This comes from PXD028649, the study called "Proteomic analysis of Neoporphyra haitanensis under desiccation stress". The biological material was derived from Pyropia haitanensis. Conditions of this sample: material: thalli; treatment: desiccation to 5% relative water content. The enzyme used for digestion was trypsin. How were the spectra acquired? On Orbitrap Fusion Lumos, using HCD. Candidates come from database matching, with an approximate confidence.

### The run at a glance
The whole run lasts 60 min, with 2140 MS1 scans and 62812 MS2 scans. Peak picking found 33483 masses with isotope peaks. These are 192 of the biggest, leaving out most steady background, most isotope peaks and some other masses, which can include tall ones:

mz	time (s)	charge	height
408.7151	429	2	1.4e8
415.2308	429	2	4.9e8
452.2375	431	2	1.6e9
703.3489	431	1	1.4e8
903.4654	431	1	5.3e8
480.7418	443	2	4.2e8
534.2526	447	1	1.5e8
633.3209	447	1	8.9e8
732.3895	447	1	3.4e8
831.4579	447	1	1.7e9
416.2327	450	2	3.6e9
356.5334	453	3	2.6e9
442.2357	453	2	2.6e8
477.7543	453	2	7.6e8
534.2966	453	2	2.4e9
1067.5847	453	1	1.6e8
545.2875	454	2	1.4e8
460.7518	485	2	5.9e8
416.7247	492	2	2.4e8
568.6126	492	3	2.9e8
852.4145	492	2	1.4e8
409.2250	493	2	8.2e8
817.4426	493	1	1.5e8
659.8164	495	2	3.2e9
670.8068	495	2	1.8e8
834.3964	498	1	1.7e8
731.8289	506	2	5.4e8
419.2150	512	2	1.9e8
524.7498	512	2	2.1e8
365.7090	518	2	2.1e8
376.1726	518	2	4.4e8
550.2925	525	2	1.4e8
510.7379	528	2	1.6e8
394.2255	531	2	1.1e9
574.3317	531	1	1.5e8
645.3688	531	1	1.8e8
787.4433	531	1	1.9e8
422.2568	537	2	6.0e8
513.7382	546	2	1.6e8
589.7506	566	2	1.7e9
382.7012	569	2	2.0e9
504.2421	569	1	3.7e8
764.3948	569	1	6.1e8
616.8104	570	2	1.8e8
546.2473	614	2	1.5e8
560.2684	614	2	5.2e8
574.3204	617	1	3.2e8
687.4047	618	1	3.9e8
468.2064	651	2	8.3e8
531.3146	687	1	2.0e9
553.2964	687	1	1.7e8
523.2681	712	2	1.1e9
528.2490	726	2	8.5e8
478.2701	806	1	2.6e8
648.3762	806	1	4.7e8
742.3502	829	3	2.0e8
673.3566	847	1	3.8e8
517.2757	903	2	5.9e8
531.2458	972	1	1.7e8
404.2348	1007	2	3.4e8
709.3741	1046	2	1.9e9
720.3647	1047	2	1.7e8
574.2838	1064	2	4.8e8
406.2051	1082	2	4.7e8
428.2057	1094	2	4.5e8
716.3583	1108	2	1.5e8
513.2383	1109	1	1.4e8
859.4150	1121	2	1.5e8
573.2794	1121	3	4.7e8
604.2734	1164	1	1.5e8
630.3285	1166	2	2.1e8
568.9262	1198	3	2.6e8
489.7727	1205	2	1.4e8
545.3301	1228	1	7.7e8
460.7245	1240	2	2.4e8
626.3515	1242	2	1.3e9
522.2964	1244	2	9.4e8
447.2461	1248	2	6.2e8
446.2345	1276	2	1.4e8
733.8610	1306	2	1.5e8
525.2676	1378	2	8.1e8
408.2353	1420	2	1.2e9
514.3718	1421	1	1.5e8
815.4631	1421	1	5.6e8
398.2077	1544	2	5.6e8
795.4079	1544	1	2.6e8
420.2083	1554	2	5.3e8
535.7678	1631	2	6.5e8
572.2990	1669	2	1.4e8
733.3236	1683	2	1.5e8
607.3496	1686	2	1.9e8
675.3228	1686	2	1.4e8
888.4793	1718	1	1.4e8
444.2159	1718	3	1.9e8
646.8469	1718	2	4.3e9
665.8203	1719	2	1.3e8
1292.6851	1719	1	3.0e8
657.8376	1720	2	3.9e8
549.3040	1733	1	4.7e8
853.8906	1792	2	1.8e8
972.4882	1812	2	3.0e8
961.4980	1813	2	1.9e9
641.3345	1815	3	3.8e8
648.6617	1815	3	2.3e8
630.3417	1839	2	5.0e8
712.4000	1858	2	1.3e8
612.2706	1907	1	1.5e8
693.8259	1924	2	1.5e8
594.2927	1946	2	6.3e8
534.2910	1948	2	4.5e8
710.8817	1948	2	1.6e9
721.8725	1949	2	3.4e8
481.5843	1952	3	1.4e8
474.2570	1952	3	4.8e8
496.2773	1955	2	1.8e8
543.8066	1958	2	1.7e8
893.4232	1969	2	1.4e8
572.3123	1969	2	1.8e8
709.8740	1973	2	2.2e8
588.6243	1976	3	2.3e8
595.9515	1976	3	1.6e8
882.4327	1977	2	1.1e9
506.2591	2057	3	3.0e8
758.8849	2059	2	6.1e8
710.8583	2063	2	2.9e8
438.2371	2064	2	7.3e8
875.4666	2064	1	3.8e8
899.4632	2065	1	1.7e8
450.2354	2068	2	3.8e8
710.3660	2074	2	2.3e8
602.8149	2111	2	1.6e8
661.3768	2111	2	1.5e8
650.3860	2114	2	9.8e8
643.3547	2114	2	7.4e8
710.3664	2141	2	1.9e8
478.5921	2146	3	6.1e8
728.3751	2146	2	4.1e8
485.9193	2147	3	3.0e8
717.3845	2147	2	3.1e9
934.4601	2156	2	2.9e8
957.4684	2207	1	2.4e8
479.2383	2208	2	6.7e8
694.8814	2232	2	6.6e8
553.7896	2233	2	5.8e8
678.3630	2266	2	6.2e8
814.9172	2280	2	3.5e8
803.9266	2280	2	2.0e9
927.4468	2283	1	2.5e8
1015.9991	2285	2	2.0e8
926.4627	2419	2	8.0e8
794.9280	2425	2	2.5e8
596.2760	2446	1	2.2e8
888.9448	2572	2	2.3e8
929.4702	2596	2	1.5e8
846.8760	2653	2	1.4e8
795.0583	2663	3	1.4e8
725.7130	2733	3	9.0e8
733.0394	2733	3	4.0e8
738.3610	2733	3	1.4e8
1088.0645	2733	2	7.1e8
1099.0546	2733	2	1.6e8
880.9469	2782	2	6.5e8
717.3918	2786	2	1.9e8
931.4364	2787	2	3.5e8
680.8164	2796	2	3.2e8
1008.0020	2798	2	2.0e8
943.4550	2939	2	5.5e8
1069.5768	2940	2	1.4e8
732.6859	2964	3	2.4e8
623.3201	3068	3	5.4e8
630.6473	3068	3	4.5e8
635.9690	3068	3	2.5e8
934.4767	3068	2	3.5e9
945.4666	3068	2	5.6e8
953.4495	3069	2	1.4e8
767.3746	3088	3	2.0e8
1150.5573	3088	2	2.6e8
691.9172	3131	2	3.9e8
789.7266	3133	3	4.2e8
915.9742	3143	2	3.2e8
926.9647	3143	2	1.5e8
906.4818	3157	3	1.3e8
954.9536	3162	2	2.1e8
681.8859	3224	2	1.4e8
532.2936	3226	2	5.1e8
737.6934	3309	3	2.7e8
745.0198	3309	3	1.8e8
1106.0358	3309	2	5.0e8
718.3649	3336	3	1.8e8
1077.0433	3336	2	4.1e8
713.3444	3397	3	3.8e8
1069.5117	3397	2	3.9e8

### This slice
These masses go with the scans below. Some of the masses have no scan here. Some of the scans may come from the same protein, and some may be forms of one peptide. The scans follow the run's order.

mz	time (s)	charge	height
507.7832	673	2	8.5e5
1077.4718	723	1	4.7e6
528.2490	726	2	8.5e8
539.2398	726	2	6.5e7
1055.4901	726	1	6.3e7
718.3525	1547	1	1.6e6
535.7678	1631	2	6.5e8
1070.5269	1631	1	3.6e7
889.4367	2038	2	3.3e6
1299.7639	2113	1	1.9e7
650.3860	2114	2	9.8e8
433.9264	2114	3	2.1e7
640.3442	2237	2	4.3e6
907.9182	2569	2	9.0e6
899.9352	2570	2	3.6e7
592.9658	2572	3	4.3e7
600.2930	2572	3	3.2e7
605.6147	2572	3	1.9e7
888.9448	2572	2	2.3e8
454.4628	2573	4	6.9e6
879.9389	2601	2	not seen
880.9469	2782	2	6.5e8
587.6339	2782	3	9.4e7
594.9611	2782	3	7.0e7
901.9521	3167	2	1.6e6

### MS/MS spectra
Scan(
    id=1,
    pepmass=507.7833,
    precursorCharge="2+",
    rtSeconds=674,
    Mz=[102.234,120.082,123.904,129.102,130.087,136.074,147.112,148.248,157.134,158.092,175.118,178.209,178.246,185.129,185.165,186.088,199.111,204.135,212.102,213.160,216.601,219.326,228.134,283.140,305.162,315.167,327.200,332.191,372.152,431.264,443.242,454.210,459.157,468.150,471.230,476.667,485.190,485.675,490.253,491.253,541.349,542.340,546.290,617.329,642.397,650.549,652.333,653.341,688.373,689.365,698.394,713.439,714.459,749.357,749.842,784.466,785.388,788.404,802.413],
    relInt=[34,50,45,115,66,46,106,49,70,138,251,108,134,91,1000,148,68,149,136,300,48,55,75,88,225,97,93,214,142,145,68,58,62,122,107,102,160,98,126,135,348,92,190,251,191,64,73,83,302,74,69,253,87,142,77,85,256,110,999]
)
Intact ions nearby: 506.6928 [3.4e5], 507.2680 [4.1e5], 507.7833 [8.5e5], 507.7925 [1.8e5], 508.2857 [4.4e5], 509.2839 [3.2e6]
Fragment matches: y(1)+ 147.11; y(2)+ 204.14; y(3)+ 332.19; y(4)+ 431.26; y(5)+ 546.29; y(6)+ 617.33; y(7)+ 688.37; y(8)+ 802.41; b(2)+ 213.16; b(3)+ 327.20; y(1)-H2O+ 129.10; y(1)-NH3+ 130.09; y(3)-NH3+ 315.17; y(8)-NH3+ 785.39; a(2)+ 185.17; internal NA-CO 158.09; internal NA 186.09; internal IN 228.13; internal NAAD 372.15
Possible peptides:
  VINAADVQGK, 99%

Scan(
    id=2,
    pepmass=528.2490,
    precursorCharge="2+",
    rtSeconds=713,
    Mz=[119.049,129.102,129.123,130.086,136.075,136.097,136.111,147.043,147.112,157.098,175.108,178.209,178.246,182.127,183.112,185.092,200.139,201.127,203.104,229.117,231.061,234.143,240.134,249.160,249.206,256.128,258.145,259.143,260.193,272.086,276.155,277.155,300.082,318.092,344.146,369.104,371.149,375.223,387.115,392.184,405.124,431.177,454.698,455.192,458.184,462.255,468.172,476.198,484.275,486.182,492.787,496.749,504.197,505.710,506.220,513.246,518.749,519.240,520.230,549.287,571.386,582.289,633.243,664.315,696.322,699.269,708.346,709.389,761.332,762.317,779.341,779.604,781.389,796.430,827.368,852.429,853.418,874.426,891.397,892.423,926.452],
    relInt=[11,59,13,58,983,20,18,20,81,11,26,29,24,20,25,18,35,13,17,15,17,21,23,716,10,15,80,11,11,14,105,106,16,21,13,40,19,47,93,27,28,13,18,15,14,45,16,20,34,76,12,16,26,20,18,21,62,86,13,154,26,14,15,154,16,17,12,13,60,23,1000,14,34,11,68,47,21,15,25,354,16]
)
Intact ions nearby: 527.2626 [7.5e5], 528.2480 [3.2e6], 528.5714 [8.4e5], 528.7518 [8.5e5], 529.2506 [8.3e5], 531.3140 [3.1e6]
Fragment matches: y(1)+ 147.11; y(2)+ 276.16; y(3)+ 375.22; y(4)+ 462.26; y(5)+ 549.29; y(6)+ 664.32; y(7)+ 779.34; y(8)+ 892.42; b(2)+ 277.16; b(3)+ 392.18; y(1)-H2O+ 129.10; y(1)-NH3+ 130.09; y(2)-H2O+ 258.15; y(7)-H2O+ 761.33; b(2)-H2O+ 259.14; a(2)+ 249.16; precursor-H2O++ 519.24; internal LD 229.12; internal DD 231.06; internal DDS-H2O 300.08; internal DDS 318.09; internal LDD 344.15; internal DDSS 405.12; internal LDDS 431.18; immonium Y 136.08
Possible peptides:
  YLDDSSVEK, 99%

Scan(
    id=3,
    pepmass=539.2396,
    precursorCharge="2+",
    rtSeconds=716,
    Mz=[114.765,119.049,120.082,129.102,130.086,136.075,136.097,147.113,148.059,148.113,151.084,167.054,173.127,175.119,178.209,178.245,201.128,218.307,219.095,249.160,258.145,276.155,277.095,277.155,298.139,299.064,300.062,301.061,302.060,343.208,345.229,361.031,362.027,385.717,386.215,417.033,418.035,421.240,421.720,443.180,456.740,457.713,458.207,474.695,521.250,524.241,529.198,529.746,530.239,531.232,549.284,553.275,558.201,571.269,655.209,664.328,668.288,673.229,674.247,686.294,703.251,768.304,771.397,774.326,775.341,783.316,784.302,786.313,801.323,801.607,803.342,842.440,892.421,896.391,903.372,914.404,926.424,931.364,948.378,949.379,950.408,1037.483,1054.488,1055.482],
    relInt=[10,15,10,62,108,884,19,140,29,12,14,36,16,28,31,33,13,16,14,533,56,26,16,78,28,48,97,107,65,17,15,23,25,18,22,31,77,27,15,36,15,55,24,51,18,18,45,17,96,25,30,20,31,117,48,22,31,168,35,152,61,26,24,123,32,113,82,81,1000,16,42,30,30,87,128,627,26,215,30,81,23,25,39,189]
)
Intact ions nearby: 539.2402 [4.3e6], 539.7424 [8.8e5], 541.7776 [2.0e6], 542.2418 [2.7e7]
Against scan 2, the neutral mass is about 21.98 Da heavier. Recurring here: scan 2's b(2)+, y(1)+, y(2)+ and y(5)+. Moved by the same mass: scan 2's y(6)+ to 686.29, y(7)+ to 801.32, y(8)+ to 914.40.
Fragment matches: y(1)+ 147.11; y(2)+ 276.16; y(5)+ 549.28; y(6)+ 686.29; y(7)+ 801.32; y(8)+ 914.40; y(8)++ 457.71; b(2)+ 277.16; b(4)+ 529.20; b(6)+ 703.25; b(8)+ 931.36; y(1)-H2O+ 129.10; y(1)-NH3+ 130.09; y(2)-H2O+ 258.15; y(6)-H2O+ 668.29; y(7)-H2O+ 783.32; y(8)-H2O+ 896.39; b(7)-H2O+ 784.30; a(2)+ 249.16; a(8)+ 903.37; precursor-H2O++ 530.24; immonium Y 136.08
Possible peptides:
  YLDDSSVEK + a sodium ion in place of a proton (+21.982 Da) (site open), 90%

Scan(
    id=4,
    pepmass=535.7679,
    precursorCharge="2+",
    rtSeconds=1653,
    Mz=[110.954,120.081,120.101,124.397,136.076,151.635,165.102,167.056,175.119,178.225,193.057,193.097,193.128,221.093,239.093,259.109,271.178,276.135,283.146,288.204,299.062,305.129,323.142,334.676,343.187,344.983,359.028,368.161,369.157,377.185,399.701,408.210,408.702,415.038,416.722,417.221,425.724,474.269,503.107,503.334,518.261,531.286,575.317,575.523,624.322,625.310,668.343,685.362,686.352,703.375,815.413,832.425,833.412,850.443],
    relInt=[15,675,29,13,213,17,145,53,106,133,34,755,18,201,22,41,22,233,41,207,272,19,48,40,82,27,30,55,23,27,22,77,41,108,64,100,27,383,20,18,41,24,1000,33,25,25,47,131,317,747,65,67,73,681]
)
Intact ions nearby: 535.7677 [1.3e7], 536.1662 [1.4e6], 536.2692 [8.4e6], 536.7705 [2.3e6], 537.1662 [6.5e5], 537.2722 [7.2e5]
Fragment matches: y(1)+ 175.12; y(2)+ 288.20; y(4)+ 474.27; y(5)+ 575.32; y(6)+ 703.38; y(7)+ 850.44; y(7)++ 425.72; b(2)+ 221.09; b(3)+ 368.16; y(2)-NH3+ 271.18; y(6)-H2O+ 685.36; y(6)-NH3+ 686.35; y(6)-H2O++ 343.19; y(7)-NH3+ 833.41; y(7)-H2O++ 416.72; a(2)+ 193.10; internal FQ 276.14; internal FQT 377.19; immonium F 120.08; immonium Y 136.08
Possible peptides:
  GYFQTGELR, 99%

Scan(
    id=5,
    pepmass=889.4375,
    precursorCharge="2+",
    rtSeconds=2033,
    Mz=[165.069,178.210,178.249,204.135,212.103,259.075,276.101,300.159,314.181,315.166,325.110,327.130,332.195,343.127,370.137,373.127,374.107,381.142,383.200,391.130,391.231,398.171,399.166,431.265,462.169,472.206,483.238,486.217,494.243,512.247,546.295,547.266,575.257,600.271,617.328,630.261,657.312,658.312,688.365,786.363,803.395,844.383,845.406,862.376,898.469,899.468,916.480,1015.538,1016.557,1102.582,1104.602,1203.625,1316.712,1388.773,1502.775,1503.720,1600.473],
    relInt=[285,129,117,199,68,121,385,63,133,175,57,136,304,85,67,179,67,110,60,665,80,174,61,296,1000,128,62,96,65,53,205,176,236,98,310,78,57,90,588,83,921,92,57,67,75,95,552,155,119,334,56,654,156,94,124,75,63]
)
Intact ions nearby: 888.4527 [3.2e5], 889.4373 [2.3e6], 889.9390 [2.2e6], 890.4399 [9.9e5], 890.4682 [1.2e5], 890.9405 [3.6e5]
Compared with scan 1, this peptide measures about 763.31 Da heavier. Shared peaks include scan 1's y(2)+, y(3)+, y(4)+, y(5)+, y(6)+ and y(7)+.
Fragment matches: y(2)+ 204.14; y(3)+ 332.20; y(4)+ 431.27; y(5)+ 546.30; y(6)+ 617.33; y(7)+ 688.37; y(8)+ 803.40; y(9)+ 916.48; y(10)+ 1015.54; y(11)+ 1102.58; y(12)+ 1203.63; y(13)+ 1316.71; y(15)+ 1502.78; b(2)+ 276.10; b(3)+ 391.13; b(4)+ 462.17; b(5)+ 575.26; y(3)-H2O+ 314.18; y(3)-NH3+ 315.17; y(8)-NH3+ 786.36; y(9)-H2O+ 898.47; b(2)-CH4SO+ 212.10; b(2)-NH3+ 259.08; b(3)-CH4SO+ 327.13; b(3)-NH3+ 374.11; b(4)-CH4SO+ 398.17; b(8)-H2O+ 844.38; internal DAI 300.16
Possible peptides:
  M(ox)QDAITSVIN(deam)AADVQGK, 99%

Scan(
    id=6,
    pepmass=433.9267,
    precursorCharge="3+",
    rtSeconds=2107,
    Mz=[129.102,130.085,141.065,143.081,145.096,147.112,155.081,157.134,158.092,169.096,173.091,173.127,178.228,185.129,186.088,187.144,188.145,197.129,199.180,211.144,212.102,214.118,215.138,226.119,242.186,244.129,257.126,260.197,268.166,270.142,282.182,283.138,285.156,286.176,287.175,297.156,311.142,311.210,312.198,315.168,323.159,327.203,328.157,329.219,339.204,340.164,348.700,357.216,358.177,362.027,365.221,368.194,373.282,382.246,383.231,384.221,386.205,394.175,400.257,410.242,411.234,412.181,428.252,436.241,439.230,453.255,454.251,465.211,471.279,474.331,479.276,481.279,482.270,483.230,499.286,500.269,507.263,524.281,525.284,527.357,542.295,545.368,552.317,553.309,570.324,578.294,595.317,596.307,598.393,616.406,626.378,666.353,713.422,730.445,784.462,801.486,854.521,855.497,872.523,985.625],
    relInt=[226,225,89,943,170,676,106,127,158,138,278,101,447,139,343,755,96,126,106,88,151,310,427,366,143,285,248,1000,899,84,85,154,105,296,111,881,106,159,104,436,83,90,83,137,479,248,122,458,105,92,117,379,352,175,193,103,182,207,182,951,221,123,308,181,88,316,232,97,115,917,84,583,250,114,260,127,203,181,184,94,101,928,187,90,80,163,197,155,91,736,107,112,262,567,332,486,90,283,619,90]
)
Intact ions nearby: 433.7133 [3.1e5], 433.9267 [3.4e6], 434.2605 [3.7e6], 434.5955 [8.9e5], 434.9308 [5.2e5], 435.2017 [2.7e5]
Fragment matches: y(1)+ 147.11; y(2)+ 260.20; y(3)+ 373.28; y(3)++ 187.14; y(4)+ 474.33; y(5)+ 545.37; y(6)+ 616.41; y(7)+ 730.45; y(8)+ 801.49; y(9)+ 872.52; b(2)+ 143.08; b(3)+ 214.12; b(4)+ 315.17; b(5)+ 428.25; b(6)+ 499.29; b(7)+ 570.32; y(1)-H2O+ 129.10; y(1)-NH3+ 130.09; y(2)-H2O+ 242.19; y(5)-H2O+ 527.36; y(6)-H2O+ 598.39; y(7)-NH3+ 713.42; y(7)-NH3++ 357.22; y(8)-NH3+ 784.46; y(9)-H2O+ 854.52; y(9)-NH3+ 855.50; b(4)-H2O+ 297.16; b(5)-H2O+ 410.24; b(6)-H2O+ 481.28; b(7)-H2O+ 552.32; b(8)-H2O+ 666.35; a(5)+ 400.26; internal AT-CO 145.10; internal AT-H2O 155.08; internal IA-CO 157.13; internal AN-CO 158.09; internal AT 173.09; internal IA 185.13; internal AN 186.09; internal TI-H2O 197.13; internal TI 215.14; internal AAT-H2O 226.12; internal AAT 244.13; internal AAN 257.13; internal ATI-H2O 268.17; internal ATI 286.18
Possible peptides:
  AAATIAANAATIIK, 99%

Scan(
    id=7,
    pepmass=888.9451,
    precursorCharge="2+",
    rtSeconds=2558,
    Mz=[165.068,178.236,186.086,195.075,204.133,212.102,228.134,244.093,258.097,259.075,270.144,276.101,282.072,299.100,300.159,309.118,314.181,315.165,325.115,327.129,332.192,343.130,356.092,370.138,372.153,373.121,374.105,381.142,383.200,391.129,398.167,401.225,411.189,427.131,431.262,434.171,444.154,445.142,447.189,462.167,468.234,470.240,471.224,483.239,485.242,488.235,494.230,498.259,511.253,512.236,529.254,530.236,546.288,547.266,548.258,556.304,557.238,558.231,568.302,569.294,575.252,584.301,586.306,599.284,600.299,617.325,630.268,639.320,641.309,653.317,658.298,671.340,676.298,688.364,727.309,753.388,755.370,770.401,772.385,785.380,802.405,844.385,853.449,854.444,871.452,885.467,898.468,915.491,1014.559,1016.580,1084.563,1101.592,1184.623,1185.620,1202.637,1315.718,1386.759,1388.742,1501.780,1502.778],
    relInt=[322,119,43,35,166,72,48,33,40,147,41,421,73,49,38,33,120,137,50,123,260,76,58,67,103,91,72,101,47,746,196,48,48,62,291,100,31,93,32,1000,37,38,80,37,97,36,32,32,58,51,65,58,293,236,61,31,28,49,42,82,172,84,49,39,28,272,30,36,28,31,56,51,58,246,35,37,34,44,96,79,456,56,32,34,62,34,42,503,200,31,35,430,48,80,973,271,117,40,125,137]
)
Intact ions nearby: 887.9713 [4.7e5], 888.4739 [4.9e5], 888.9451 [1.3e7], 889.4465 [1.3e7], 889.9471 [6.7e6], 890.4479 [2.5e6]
Relative to scan 5, this peptide measures about 0.98 Da lighter. Shared peaks include that scan's b(4)+, b(5)+, y(2)+, y(3)+, y(4)+, y(5)+, y(6)+ and y(7)+. Shifted by that mass: that scan's y(8)+ to 802.41, y(9)+ to 915.49, y(10)+ to 1014.56, y(11)+ to 1101.59, y(12)+ to 1202.64.
Fragment matches: y(2)+ 204.13; y(3)+ 332.19; y(4)+ 431.26; y(5)+ 546.29; y(6)+ 617.33; y(7)+ 688.36; y(8)+ 802.41; y(9)+ 915.49; y(10)+ 1014.56; y(11)+ 1101.59; y(12)+ 1202.64; y(13)+ 1315.72; y(14)+ 1386.76; y(15)+ 1501.78; b(2)+ 276.10; b(3)+ 391.13; b(4)+ 462.17; b(5)+ 575.25; b(6)+ 676.30; y(3)-H2O+ 314.18; y(3)-NH3+ 315.17; y(6)-NH3+ 600.30; y(7)-NH3+ 671.34; y(8)-NH3+ 785.38; y(9)-NH3+ 898.47; y(11)-NH3+ 1084.56; y(12)-H2O+ 1184.62; y(12)-NH3+ 1185.62; b(2)-CH4SO+ 212.10; b(2)-NH3+ 259.08; b(3)-CH4SO+ 327.13; b(3)-H2O+ 373.12; b(3)-NH3+ 374.11; b(4)-CH4SO+ 398.17; b(4)-H2O+ 444.15; b(4)-NH3+ 445.14; b(5)-CH4SO+ 511.25; b(5)-H2O+ 557.24; b(8)-H2O+ 844.39; a(4)+ 434.17; internal NA 186.09; internal IN 228.13; internal QD 244.09; internal NAAD 372.15; y(15)+ iso1 1502.78
Possible peptides:
  M(ox)QDAITSVINAADVQGK, 99%

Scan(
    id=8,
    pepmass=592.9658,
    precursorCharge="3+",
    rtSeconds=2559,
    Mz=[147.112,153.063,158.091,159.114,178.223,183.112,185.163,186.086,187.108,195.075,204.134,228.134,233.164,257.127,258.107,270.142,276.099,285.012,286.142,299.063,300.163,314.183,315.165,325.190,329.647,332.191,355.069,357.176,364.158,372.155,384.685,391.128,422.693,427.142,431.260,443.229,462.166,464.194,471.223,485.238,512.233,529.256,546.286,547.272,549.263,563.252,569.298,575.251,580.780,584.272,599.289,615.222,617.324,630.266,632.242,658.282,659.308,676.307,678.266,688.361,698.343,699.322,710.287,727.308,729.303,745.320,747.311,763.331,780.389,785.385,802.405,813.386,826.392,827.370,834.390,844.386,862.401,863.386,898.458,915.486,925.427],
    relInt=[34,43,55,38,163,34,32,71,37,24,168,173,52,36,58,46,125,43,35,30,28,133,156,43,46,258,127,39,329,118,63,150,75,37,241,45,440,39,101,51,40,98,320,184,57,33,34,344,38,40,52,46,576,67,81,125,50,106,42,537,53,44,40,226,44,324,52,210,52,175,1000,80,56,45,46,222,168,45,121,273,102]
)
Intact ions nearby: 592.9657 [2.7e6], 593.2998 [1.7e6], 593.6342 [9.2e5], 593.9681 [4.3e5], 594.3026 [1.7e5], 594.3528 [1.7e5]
Same neutral mass as scan 7, in a different charge state and at about the same time. The peaks in common include scan 7's y(2)+, y(3)+, y(4)+, y(5)+, y(6)+, y(7)+, y(8)+ and y(9)+.
Fragment matches: y(1)+ 147.11; y(2)+ 204.13; y(3)+ 332.19; y(4)+ 431.26; y(5)+ 546.29; y(6)+ 617.32; y(7)+ 688.36; y(8)+ 802.41; y(9)+ 915.49; b(2)+ 276.10; b(3)+ 391.13; b(4)+ 462.17; b(5)+ 575.25; b(6)+ 676.31; b(7)+ 763.33; b(8)+ 862.40; y(2)-NH3+ 187.11; y(3)-H2O+ 314.18; y(3)-NH3+ 315.17; y(5)-NH3+ 529.26; y(6)-H2O++ 300.16; y(8)-NH3+ 785.39; y(9)-NH3+ 898.46; b(6)-H2O+ 658.28; b(7)-H2O+ 745.32; b(8)-H2O+ 844.39; internal NA-CO 158.09; internal NA 186.09; internal IN 228.13; internal AAD 258.11; internal AADV 357.18
Possible peptides:
  M(ox)QDAITSVINAADVQGK, 99%

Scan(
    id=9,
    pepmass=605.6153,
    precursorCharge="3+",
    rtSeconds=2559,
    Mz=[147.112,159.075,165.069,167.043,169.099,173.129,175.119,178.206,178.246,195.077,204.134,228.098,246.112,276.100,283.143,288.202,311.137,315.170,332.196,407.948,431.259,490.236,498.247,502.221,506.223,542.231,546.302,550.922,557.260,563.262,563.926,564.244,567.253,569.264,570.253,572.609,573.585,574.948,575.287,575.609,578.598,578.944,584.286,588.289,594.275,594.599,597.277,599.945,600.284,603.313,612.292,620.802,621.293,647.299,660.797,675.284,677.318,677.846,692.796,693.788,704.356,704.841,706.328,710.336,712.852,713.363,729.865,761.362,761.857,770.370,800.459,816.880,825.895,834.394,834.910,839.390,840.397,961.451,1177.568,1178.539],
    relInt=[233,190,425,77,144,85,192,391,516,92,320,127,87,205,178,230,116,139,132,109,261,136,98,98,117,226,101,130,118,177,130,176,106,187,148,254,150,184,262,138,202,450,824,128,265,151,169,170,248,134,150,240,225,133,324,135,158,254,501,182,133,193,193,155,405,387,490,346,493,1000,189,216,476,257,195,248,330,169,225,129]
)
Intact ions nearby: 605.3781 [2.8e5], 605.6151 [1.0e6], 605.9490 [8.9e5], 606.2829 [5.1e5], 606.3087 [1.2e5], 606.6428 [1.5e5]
Compared with scan 7, the neutral mass is about 37.95 Da heavier. Shared peaks include scan 7's b(2)+, y(2)+, y(3)+ and y(4)+.
Fragment matches: y(1)+ 147.11; y(2)+ 204.13; y(3)+ 332.20; y(4)+ 431.26; y(12)++ 620.80; y(14)++ 712.85; y(15)++ 770.37; y(16)++ 834.39; b(2)+ 276.10; y(3)-NH3+ 315.17; y(15)-H2O++ 761.36; y(15)-NH3++ 761.86; b(6)-CH4SO+ 612.29; precursor-NH3+++ 599.95; precursor-NH3+++ iso1 600.28
Possible peptides:
  M(ox)QDAITSVINAADVQGK + a calcium ion in place of two protons (+37.947 Da) (site open), 90%

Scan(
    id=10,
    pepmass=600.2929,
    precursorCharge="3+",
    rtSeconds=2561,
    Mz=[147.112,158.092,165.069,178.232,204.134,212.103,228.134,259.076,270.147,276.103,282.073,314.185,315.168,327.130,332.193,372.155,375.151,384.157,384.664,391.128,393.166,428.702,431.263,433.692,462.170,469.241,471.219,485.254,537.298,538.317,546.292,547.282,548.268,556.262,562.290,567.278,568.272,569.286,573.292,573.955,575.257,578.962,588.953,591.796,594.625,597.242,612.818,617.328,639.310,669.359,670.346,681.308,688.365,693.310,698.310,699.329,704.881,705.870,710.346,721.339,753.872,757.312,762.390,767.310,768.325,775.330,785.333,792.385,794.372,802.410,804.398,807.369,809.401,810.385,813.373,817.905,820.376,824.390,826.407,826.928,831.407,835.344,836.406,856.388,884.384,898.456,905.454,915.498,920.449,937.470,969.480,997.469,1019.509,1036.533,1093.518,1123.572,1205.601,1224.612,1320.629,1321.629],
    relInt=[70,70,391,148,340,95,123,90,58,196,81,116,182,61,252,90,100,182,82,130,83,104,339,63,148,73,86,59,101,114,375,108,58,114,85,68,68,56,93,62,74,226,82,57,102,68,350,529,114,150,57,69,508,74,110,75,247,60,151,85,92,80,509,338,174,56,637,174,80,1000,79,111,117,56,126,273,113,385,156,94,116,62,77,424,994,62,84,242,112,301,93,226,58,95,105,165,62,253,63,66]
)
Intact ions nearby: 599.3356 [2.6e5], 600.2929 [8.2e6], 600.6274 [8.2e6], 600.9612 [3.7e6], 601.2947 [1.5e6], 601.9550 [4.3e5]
Against scan 7, this peptide measures about 21.98 Da heavier. Recurring here: scan 7's b(2)+, b(3)+, b(4)+, b(5)+, y(2)+, y(3)+ and y(4)+. Shifted by that mass: scan 7's y(5)+ to 568.27, y(6)+ to 639.31, y(7)+ to 710.35, y(8)+ to 824.39, y(9)+ to 937.47.
Fragment matches: y(1)+ 147.11; y(2)+ 204.13; y(3)+ 332.19; y(4)+ 431.26; y(5)+ 568.27; y(6)+ 639.31; y(7)+ 710.35; y(8)+ 824.39; y(9)+ 937.47; y(9)++ 469.24; y(10)+ 1036.53; y(11)+ 1123.57; y(11)++ 562.29; y(12)+ 1224.61; y(12)++ 612.82; y(13)++ 669.36; y(14)++ 704.88; y(15)++ 762.39; y(16)++ 826.41; b(2)+ 276.10; b(3)+ 391.13; b(4)+ 462.17; b(5)+ 575.26; y(3)-H2O+ 314.19; y(3)-NH3+ 315.17; y(7)-NH3+ 693.31; y(8)-NH3+ 807.37; y(9)-NH3+ 920.45; y(10)-NH3+ 1019.51; y(15)-NH3++ 753.87; y(16)-NH3++ 817.91; b(2)-CH4SO+ 212.10; b(2)-NH3+ 259.08; b(3)-CH4SO+ 327.13; b(7)-CH4SO+ 699.33; precursor-CH4SO+++ 578.96; precursor-NH3+++ 594.63
Possible peptides:
  M(ox)QDAITSVINAADVQGK with a sodium ion in place of a proton (+21.982 Da); the site is not settled, 90%

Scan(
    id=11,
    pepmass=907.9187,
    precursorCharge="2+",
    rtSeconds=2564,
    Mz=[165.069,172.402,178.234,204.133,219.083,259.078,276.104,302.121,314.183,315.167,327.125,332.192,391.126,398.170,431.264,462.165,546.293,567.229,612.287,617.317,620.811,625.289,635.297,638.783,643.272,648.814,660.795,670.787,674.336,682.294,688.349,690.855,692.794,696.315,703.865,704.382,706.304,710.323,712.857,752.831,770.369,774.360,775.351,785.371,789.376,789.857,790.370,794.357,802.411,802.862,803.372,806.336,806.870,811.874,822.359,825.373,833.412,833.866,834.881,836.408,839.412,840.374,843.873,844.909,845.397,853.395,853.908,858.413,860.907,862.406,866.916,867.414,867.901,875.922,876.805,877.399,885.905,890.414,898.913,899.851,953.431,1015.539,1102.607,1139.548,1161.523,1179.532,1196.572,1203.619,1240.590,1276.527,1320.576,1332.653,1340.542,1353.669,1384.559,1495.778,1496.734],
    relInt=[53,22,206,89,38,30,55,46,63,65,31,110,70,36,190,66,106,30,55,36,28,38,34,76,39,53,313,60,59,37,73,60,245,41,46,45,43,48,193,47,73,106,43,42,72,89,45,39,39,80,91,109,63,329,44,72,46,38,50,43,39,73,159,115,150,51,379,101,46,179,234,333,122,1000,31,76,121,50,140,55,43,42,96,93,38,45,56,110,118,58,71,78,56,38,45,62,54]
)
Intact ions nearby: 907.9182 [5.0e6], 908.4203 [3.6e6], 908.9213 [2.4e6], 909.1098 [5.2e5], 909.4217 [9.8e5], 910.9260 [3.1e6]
The same neutral mass and time as scan 9, whose b(2)+, y(2)+, y(3)+, y(4)+, y(12)++, y(14)++ and y(15)++ recur. So it is probably the same peptide, although on its own this scan gives no match.
Fragment matches: no ion series assigned
Possible peptides: no confident match

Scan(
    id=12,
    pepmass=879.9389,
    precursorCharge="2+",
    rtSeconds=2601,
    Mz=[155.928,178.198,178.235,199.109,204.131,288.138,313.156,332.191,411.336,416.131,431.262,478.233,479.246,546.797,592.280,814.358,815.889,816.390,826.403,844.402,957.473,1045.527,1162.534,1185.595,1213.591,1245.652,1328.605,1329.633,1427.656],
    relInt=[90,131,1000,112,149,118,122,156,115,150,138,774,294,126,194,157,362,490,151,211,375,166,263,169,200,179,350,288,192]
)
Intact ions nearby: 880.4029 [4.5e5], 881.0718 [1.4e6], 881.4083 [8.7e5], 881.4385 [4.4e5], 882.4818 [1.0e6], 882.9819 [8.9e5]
Fragment matches: no ion series assigned
Possible peptides: unidentified

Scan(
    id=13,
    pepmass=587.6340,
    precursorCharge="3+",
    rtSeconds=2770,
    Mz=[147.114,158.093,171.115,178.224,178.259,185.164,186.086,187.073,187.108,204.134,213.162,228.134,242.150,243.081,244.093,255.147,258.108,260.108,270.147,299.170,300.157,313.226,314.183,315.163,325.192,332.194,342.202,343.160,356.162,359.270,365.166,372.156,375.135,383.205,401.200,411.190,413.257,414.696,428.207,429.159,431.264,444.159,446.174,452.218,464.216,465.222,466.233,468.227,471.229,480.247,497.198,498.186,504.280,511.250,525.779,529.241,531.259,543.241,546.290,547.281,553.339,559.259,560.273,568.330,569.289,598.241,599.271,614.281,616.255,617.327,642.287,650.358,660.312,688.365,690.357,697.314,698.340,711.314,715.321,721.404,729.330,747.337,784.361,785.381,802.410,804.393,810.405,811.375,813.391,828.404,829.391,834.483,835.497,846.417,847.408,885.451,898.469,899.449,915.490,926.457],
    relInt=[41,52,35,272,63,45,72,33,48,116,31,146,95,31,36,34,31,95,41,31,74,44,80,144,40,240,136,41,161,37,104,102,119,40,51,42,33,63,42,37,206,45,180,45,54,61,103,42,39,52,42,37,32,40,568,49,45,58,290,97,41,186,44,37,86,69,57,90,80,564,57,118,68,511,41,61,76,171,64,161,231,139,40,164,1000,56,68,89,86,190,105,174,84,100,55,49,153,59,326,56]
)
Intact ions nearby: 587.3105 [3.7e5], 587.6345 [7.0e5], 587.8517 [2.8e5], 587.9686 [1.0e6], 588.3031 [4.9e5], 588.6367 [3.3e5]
Against scan 8, this peptide measures about 16.00 Da lighter. Recurring here: that scan's y(2)+, y(3)+, y(4)+, y(5)+, y(6)+, y(7)+, y(8)+ and y(9)+. Shifted by that mass: that scan's b(2)+ to 260.11, b(3)+ to 375.14, b(4)+ to 446.17, b(5)+ to 559.26, b(6)+ to 660.31.
Fragment matches: y(1)+ 147.11; y(2)+ 204.13; y(3)+ 332.19; y(4)+ 431.26; y(5)+ 546.29; y(6)+ 617.33; y(7)+ 688.37; y(8)+ 802.41; y(9)+ 915.49; b(2)+ 260.11; b(3)+ 375.14; b(4)+ 446.17; b(5)+ 559.26; b(6)+ 660.31; b(7)+ 747.34; y(2)-NH3+ 187.11; y(3)-H2O+ 314.18; y(8)-NH3+ 785.38; y(9)-NH3+ 898.47; b(2)-NH3+ 243.08; b(7)-H2O+ 729.33; b(8)-H2O+ 828.40; a(5)+ 531.26; internal NA-CO 158.09; internal VI-CO 185.16; internal NA 186.09; internal DA 187.07; internal VI 213.16; internal IN 228.13; internal QD 244.09; internal AAD 258.11; internal INA 299.17; internal DAI 300.16; internal DVQ 343.16; internal NAAD 372.16
Possible peptides:
  MQDAITSVINAADVQGK, 99%

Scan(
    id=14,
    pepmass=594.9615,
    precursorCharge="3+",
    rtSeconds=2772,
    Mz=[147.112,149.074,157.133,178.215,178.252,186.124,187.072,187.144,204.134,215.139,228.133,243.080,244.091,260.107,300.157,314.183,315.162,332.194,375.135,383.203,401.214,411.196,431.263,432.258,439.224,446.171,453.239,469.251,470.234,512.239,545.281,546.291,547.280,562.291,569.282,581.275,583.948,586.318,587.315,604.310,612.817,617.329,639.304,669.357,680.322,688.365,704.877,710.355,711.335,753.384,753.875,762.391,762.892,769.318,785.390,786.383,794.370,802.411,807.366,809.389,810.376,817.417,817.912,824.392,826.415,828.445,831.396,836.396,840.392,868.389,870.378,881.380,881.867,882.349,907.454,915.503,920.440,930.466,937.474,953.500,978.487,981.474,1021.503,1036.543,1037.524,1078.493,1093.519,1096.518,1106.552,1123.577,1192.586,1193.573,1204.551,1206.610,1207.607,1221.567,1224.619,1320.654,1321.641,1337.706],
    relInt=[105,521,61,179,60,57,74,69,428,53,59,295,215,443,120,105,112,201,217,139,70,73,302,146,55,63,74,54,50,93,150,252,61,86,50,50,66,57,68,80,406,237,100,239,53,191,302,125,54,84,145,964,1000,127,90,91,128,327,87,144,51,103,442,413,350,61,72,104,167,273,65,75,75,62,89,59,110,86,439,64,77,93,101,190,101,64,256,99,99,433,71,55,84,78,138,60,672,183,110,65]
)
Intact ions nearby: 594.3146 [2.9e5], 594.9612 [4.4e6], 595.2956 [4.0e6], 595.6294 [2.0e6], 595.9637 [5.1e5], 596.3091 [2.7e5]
Fragment matches: no ion series assigned
Possible peptides: none found

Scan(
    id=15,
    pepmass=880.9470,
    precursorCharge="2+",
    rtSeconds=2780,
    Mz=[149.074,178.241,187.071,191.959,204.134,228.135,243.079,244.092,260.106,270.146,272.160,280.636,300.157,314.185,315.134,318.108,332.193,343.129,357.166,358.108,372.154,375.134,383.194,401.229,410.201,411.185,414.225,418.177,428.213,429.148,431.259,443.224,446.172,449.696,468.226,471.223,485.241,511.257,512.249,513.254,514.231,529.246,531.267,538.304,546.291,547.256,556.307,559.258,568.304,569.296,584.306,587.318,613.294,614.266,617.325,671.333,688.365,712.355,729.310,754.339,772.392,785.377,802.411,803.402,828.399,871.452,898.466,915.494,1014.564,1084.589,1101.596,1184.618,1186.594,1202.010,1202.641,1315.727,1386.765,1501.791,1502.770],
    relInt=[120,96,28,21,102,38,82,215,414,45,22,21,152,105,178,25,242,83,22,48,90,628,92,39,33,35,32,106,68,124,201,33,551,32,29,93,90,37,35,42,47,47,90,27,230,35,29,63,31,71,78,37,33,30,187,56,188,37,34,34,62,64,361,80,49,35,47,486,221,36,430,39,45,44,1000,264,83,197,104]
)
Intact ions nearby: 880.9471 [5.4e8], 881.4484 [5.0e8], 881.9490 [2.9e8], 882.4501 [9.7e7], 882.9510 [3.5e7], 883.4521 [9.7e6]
Same neutral mass as scan 13, at another charge and at about the same time. Recurring here: scan 13's y(2)+, y(3)+, y(4)+, y(5)+, y(6)+, y(7)+, y(8)+ and y(9)+.
Fragment matches: y(2)+ 204.13; y(3)+ 332.19; y(4)+ 431.26; y(5)+ 546.29; y(6)+ 617.33; y(7)+ 688.37; y(8)+ 802.41; y(9)+ 915.49; y(10)+ 1014.56; y(11)+ 1101.60; y(12)+ 1202.64; y(13)+ 1315.73; y(14)+ 1386.77; y(15)+ 1501.79; b(2)+ 260.11; b(3)+ 375.13; b(4)+ 446.17; b(5)+ 559.26; y(3)-H2O+ 314.19; y(7)-NH3+ 671.33; y(8)-NH3+ 785.38; y(9)-NH3+ 898.47; y(12)-H2O+ 1184.62; b(2)-NH3+ 243.08; b(3)-NH3+ 358.11; b(4)-NH3+ 429.15; b(8)-H2O+ 828.40; a(4)+ 418.18; internal DA 187.07; internal IN 228.14; internal QD 244.09; internal DAI 300.16; internal NAAD 372.15; internal QDAI 428.21
Possible peptides:
  MQDAITSVINAADVQGK, 99%

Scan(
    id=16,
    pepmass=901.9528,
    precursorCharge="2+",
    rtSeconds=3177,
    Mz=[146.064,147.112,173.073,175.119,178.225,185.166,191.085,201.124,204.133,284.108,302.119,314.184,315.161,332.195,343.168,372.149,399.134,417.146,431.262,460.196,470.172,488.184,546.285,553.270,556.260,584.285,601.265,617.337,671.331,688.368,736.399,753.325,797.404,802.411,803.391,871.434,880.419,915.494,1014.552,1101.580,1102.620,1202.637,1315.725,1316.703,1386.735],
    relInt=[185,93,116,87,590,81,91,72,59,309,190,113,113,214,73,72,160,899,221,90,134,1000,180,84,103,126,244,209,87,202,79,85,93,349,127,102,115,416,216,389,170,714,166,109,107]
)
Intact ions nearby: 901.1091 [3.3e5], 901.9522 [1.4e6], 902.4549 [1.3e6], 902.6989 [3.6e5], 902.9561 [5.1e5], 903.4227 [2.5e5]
Against scan 13, the neutral mass is about 42.01 Da heavier. The peaks in common include that scan's y(2)+, y(3)+, y(4)+, y(5)+, y(6)+, y(7)+, y(8)+ and y(9)+. Shifted by that mass: scan 13's b(2)+ to 302.12, b(3)+ to 417.15, b(4)+ to 488.18, b(5)+ to 601.27.
Fragment matches: y(1)+ 147.11; y(2)+ 204.13; y(3)+ 332.20; y(4)+ 431.26; y(5)+ 546.29; y(6)+ 617.34; y(7)+ 688.37; y(8)+ 802.41; y(9)+ 915.49; y(10)+ 1014.55; y(11)+ 1101.58; y(12)+ 1202.64; y(13)+ 1315.73; y(14)+ 1386.74; b(2)+ 302.12; b(3)+ 417.15; b(4)+ 488.18; b(5)+ 601.27; y(3)-H2O+ 314.18; y(3)-NH3+ 315.16; y(7)-NH3+ 671.33; b(2)-H2O+ 284.11; b(3)-H2O+ 399.13; b(4)-H2O+ 470.17; a(1)+ 146.06; internal NAAD 372.15
Possible peptides:
  (ac)-MQDAITSVINAADVQGK, 99%

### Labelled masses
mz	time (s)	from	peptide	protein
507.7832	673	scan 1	VINAADVQGK	apcB
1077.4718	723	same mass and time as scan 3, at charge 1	YLDDSSVEK with a sodium ion in place of a proton (+21.982 Da); the site is not settled	apcB
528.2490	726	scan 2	YLDDSSVEK	apcB
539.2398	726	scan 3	YLDDSSVEK with a sodium ion in place of a proton (+21.982 Da); the site is not settled	apcB
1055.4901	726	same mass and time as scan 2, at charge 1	YLDDSSVEK	apcB
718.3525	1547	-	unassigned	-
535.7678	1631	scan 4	GYFQTGELR	apcB
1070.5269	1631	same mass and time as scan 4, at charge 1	GYFQTGELR	apcB
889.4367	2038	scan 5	M(ox)QDAITSVIN(deam)AADVQGK	apcB
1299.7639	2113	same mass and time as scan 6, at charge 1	AAATIAANAATIIK	apcB
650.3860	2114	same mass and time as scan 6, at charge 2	AAATIAANAATIIK	apcB
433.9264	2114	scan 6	AAATIAANAATIIK	apcB
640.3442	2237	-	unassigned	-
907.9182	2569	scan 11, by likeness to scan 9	M(ox)QDAITSVINAADVQGK plus a calcium ion in place of two protons (+37.947 Da), site not determined	apcB
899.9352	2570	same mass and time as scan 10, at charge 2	M(ox)QDAITSVINAADVQGK plus a sodium ion in place of a proton (+21.982 Da), site not determined	apcB
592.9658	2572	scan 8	M(ox)QDAITSVINAADVQGK	apcB
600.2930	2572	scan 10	M(ox)QDAITSVINAADVQGK with a sodium ion in place of a proton (+21.982 Da); the site is not settled	apcB
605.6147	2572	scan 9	M(ox)QDAITSVINAADVQGK, carrying a calcium ion in place of two protons (+37.947 Da) at an undetermined site	apcB
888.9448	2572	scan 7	M(ox)QDAITSVINAADVQGK	apcB
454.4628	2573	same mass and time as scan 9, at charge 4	M(ox)QDAITSVINAADVQGK + a calcium ion in place of two protons (+37.947 Da) (site open)	apcB
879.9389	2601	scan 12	unassigned	-
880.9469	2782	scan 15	MQDAITSVINAADVQGK	apcB
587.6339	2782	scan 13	MQDAITSVINAADVQGK	apcB
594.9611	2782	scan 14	unassigned	-
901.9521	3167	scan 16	(ac)-MQDAITSVINAADVQGK	apcB

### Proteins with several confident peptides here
- Scans 1, 2, 3, 4, 5, 6, 7, 8, 9, 10, 13, 15 and 16: 5 peptides of Allophycocyanin beta chain (apcB, P59857, Pyropia yezoensis). These scans cover residues 1-26, 29-37 and 40-53 of its 161 residues.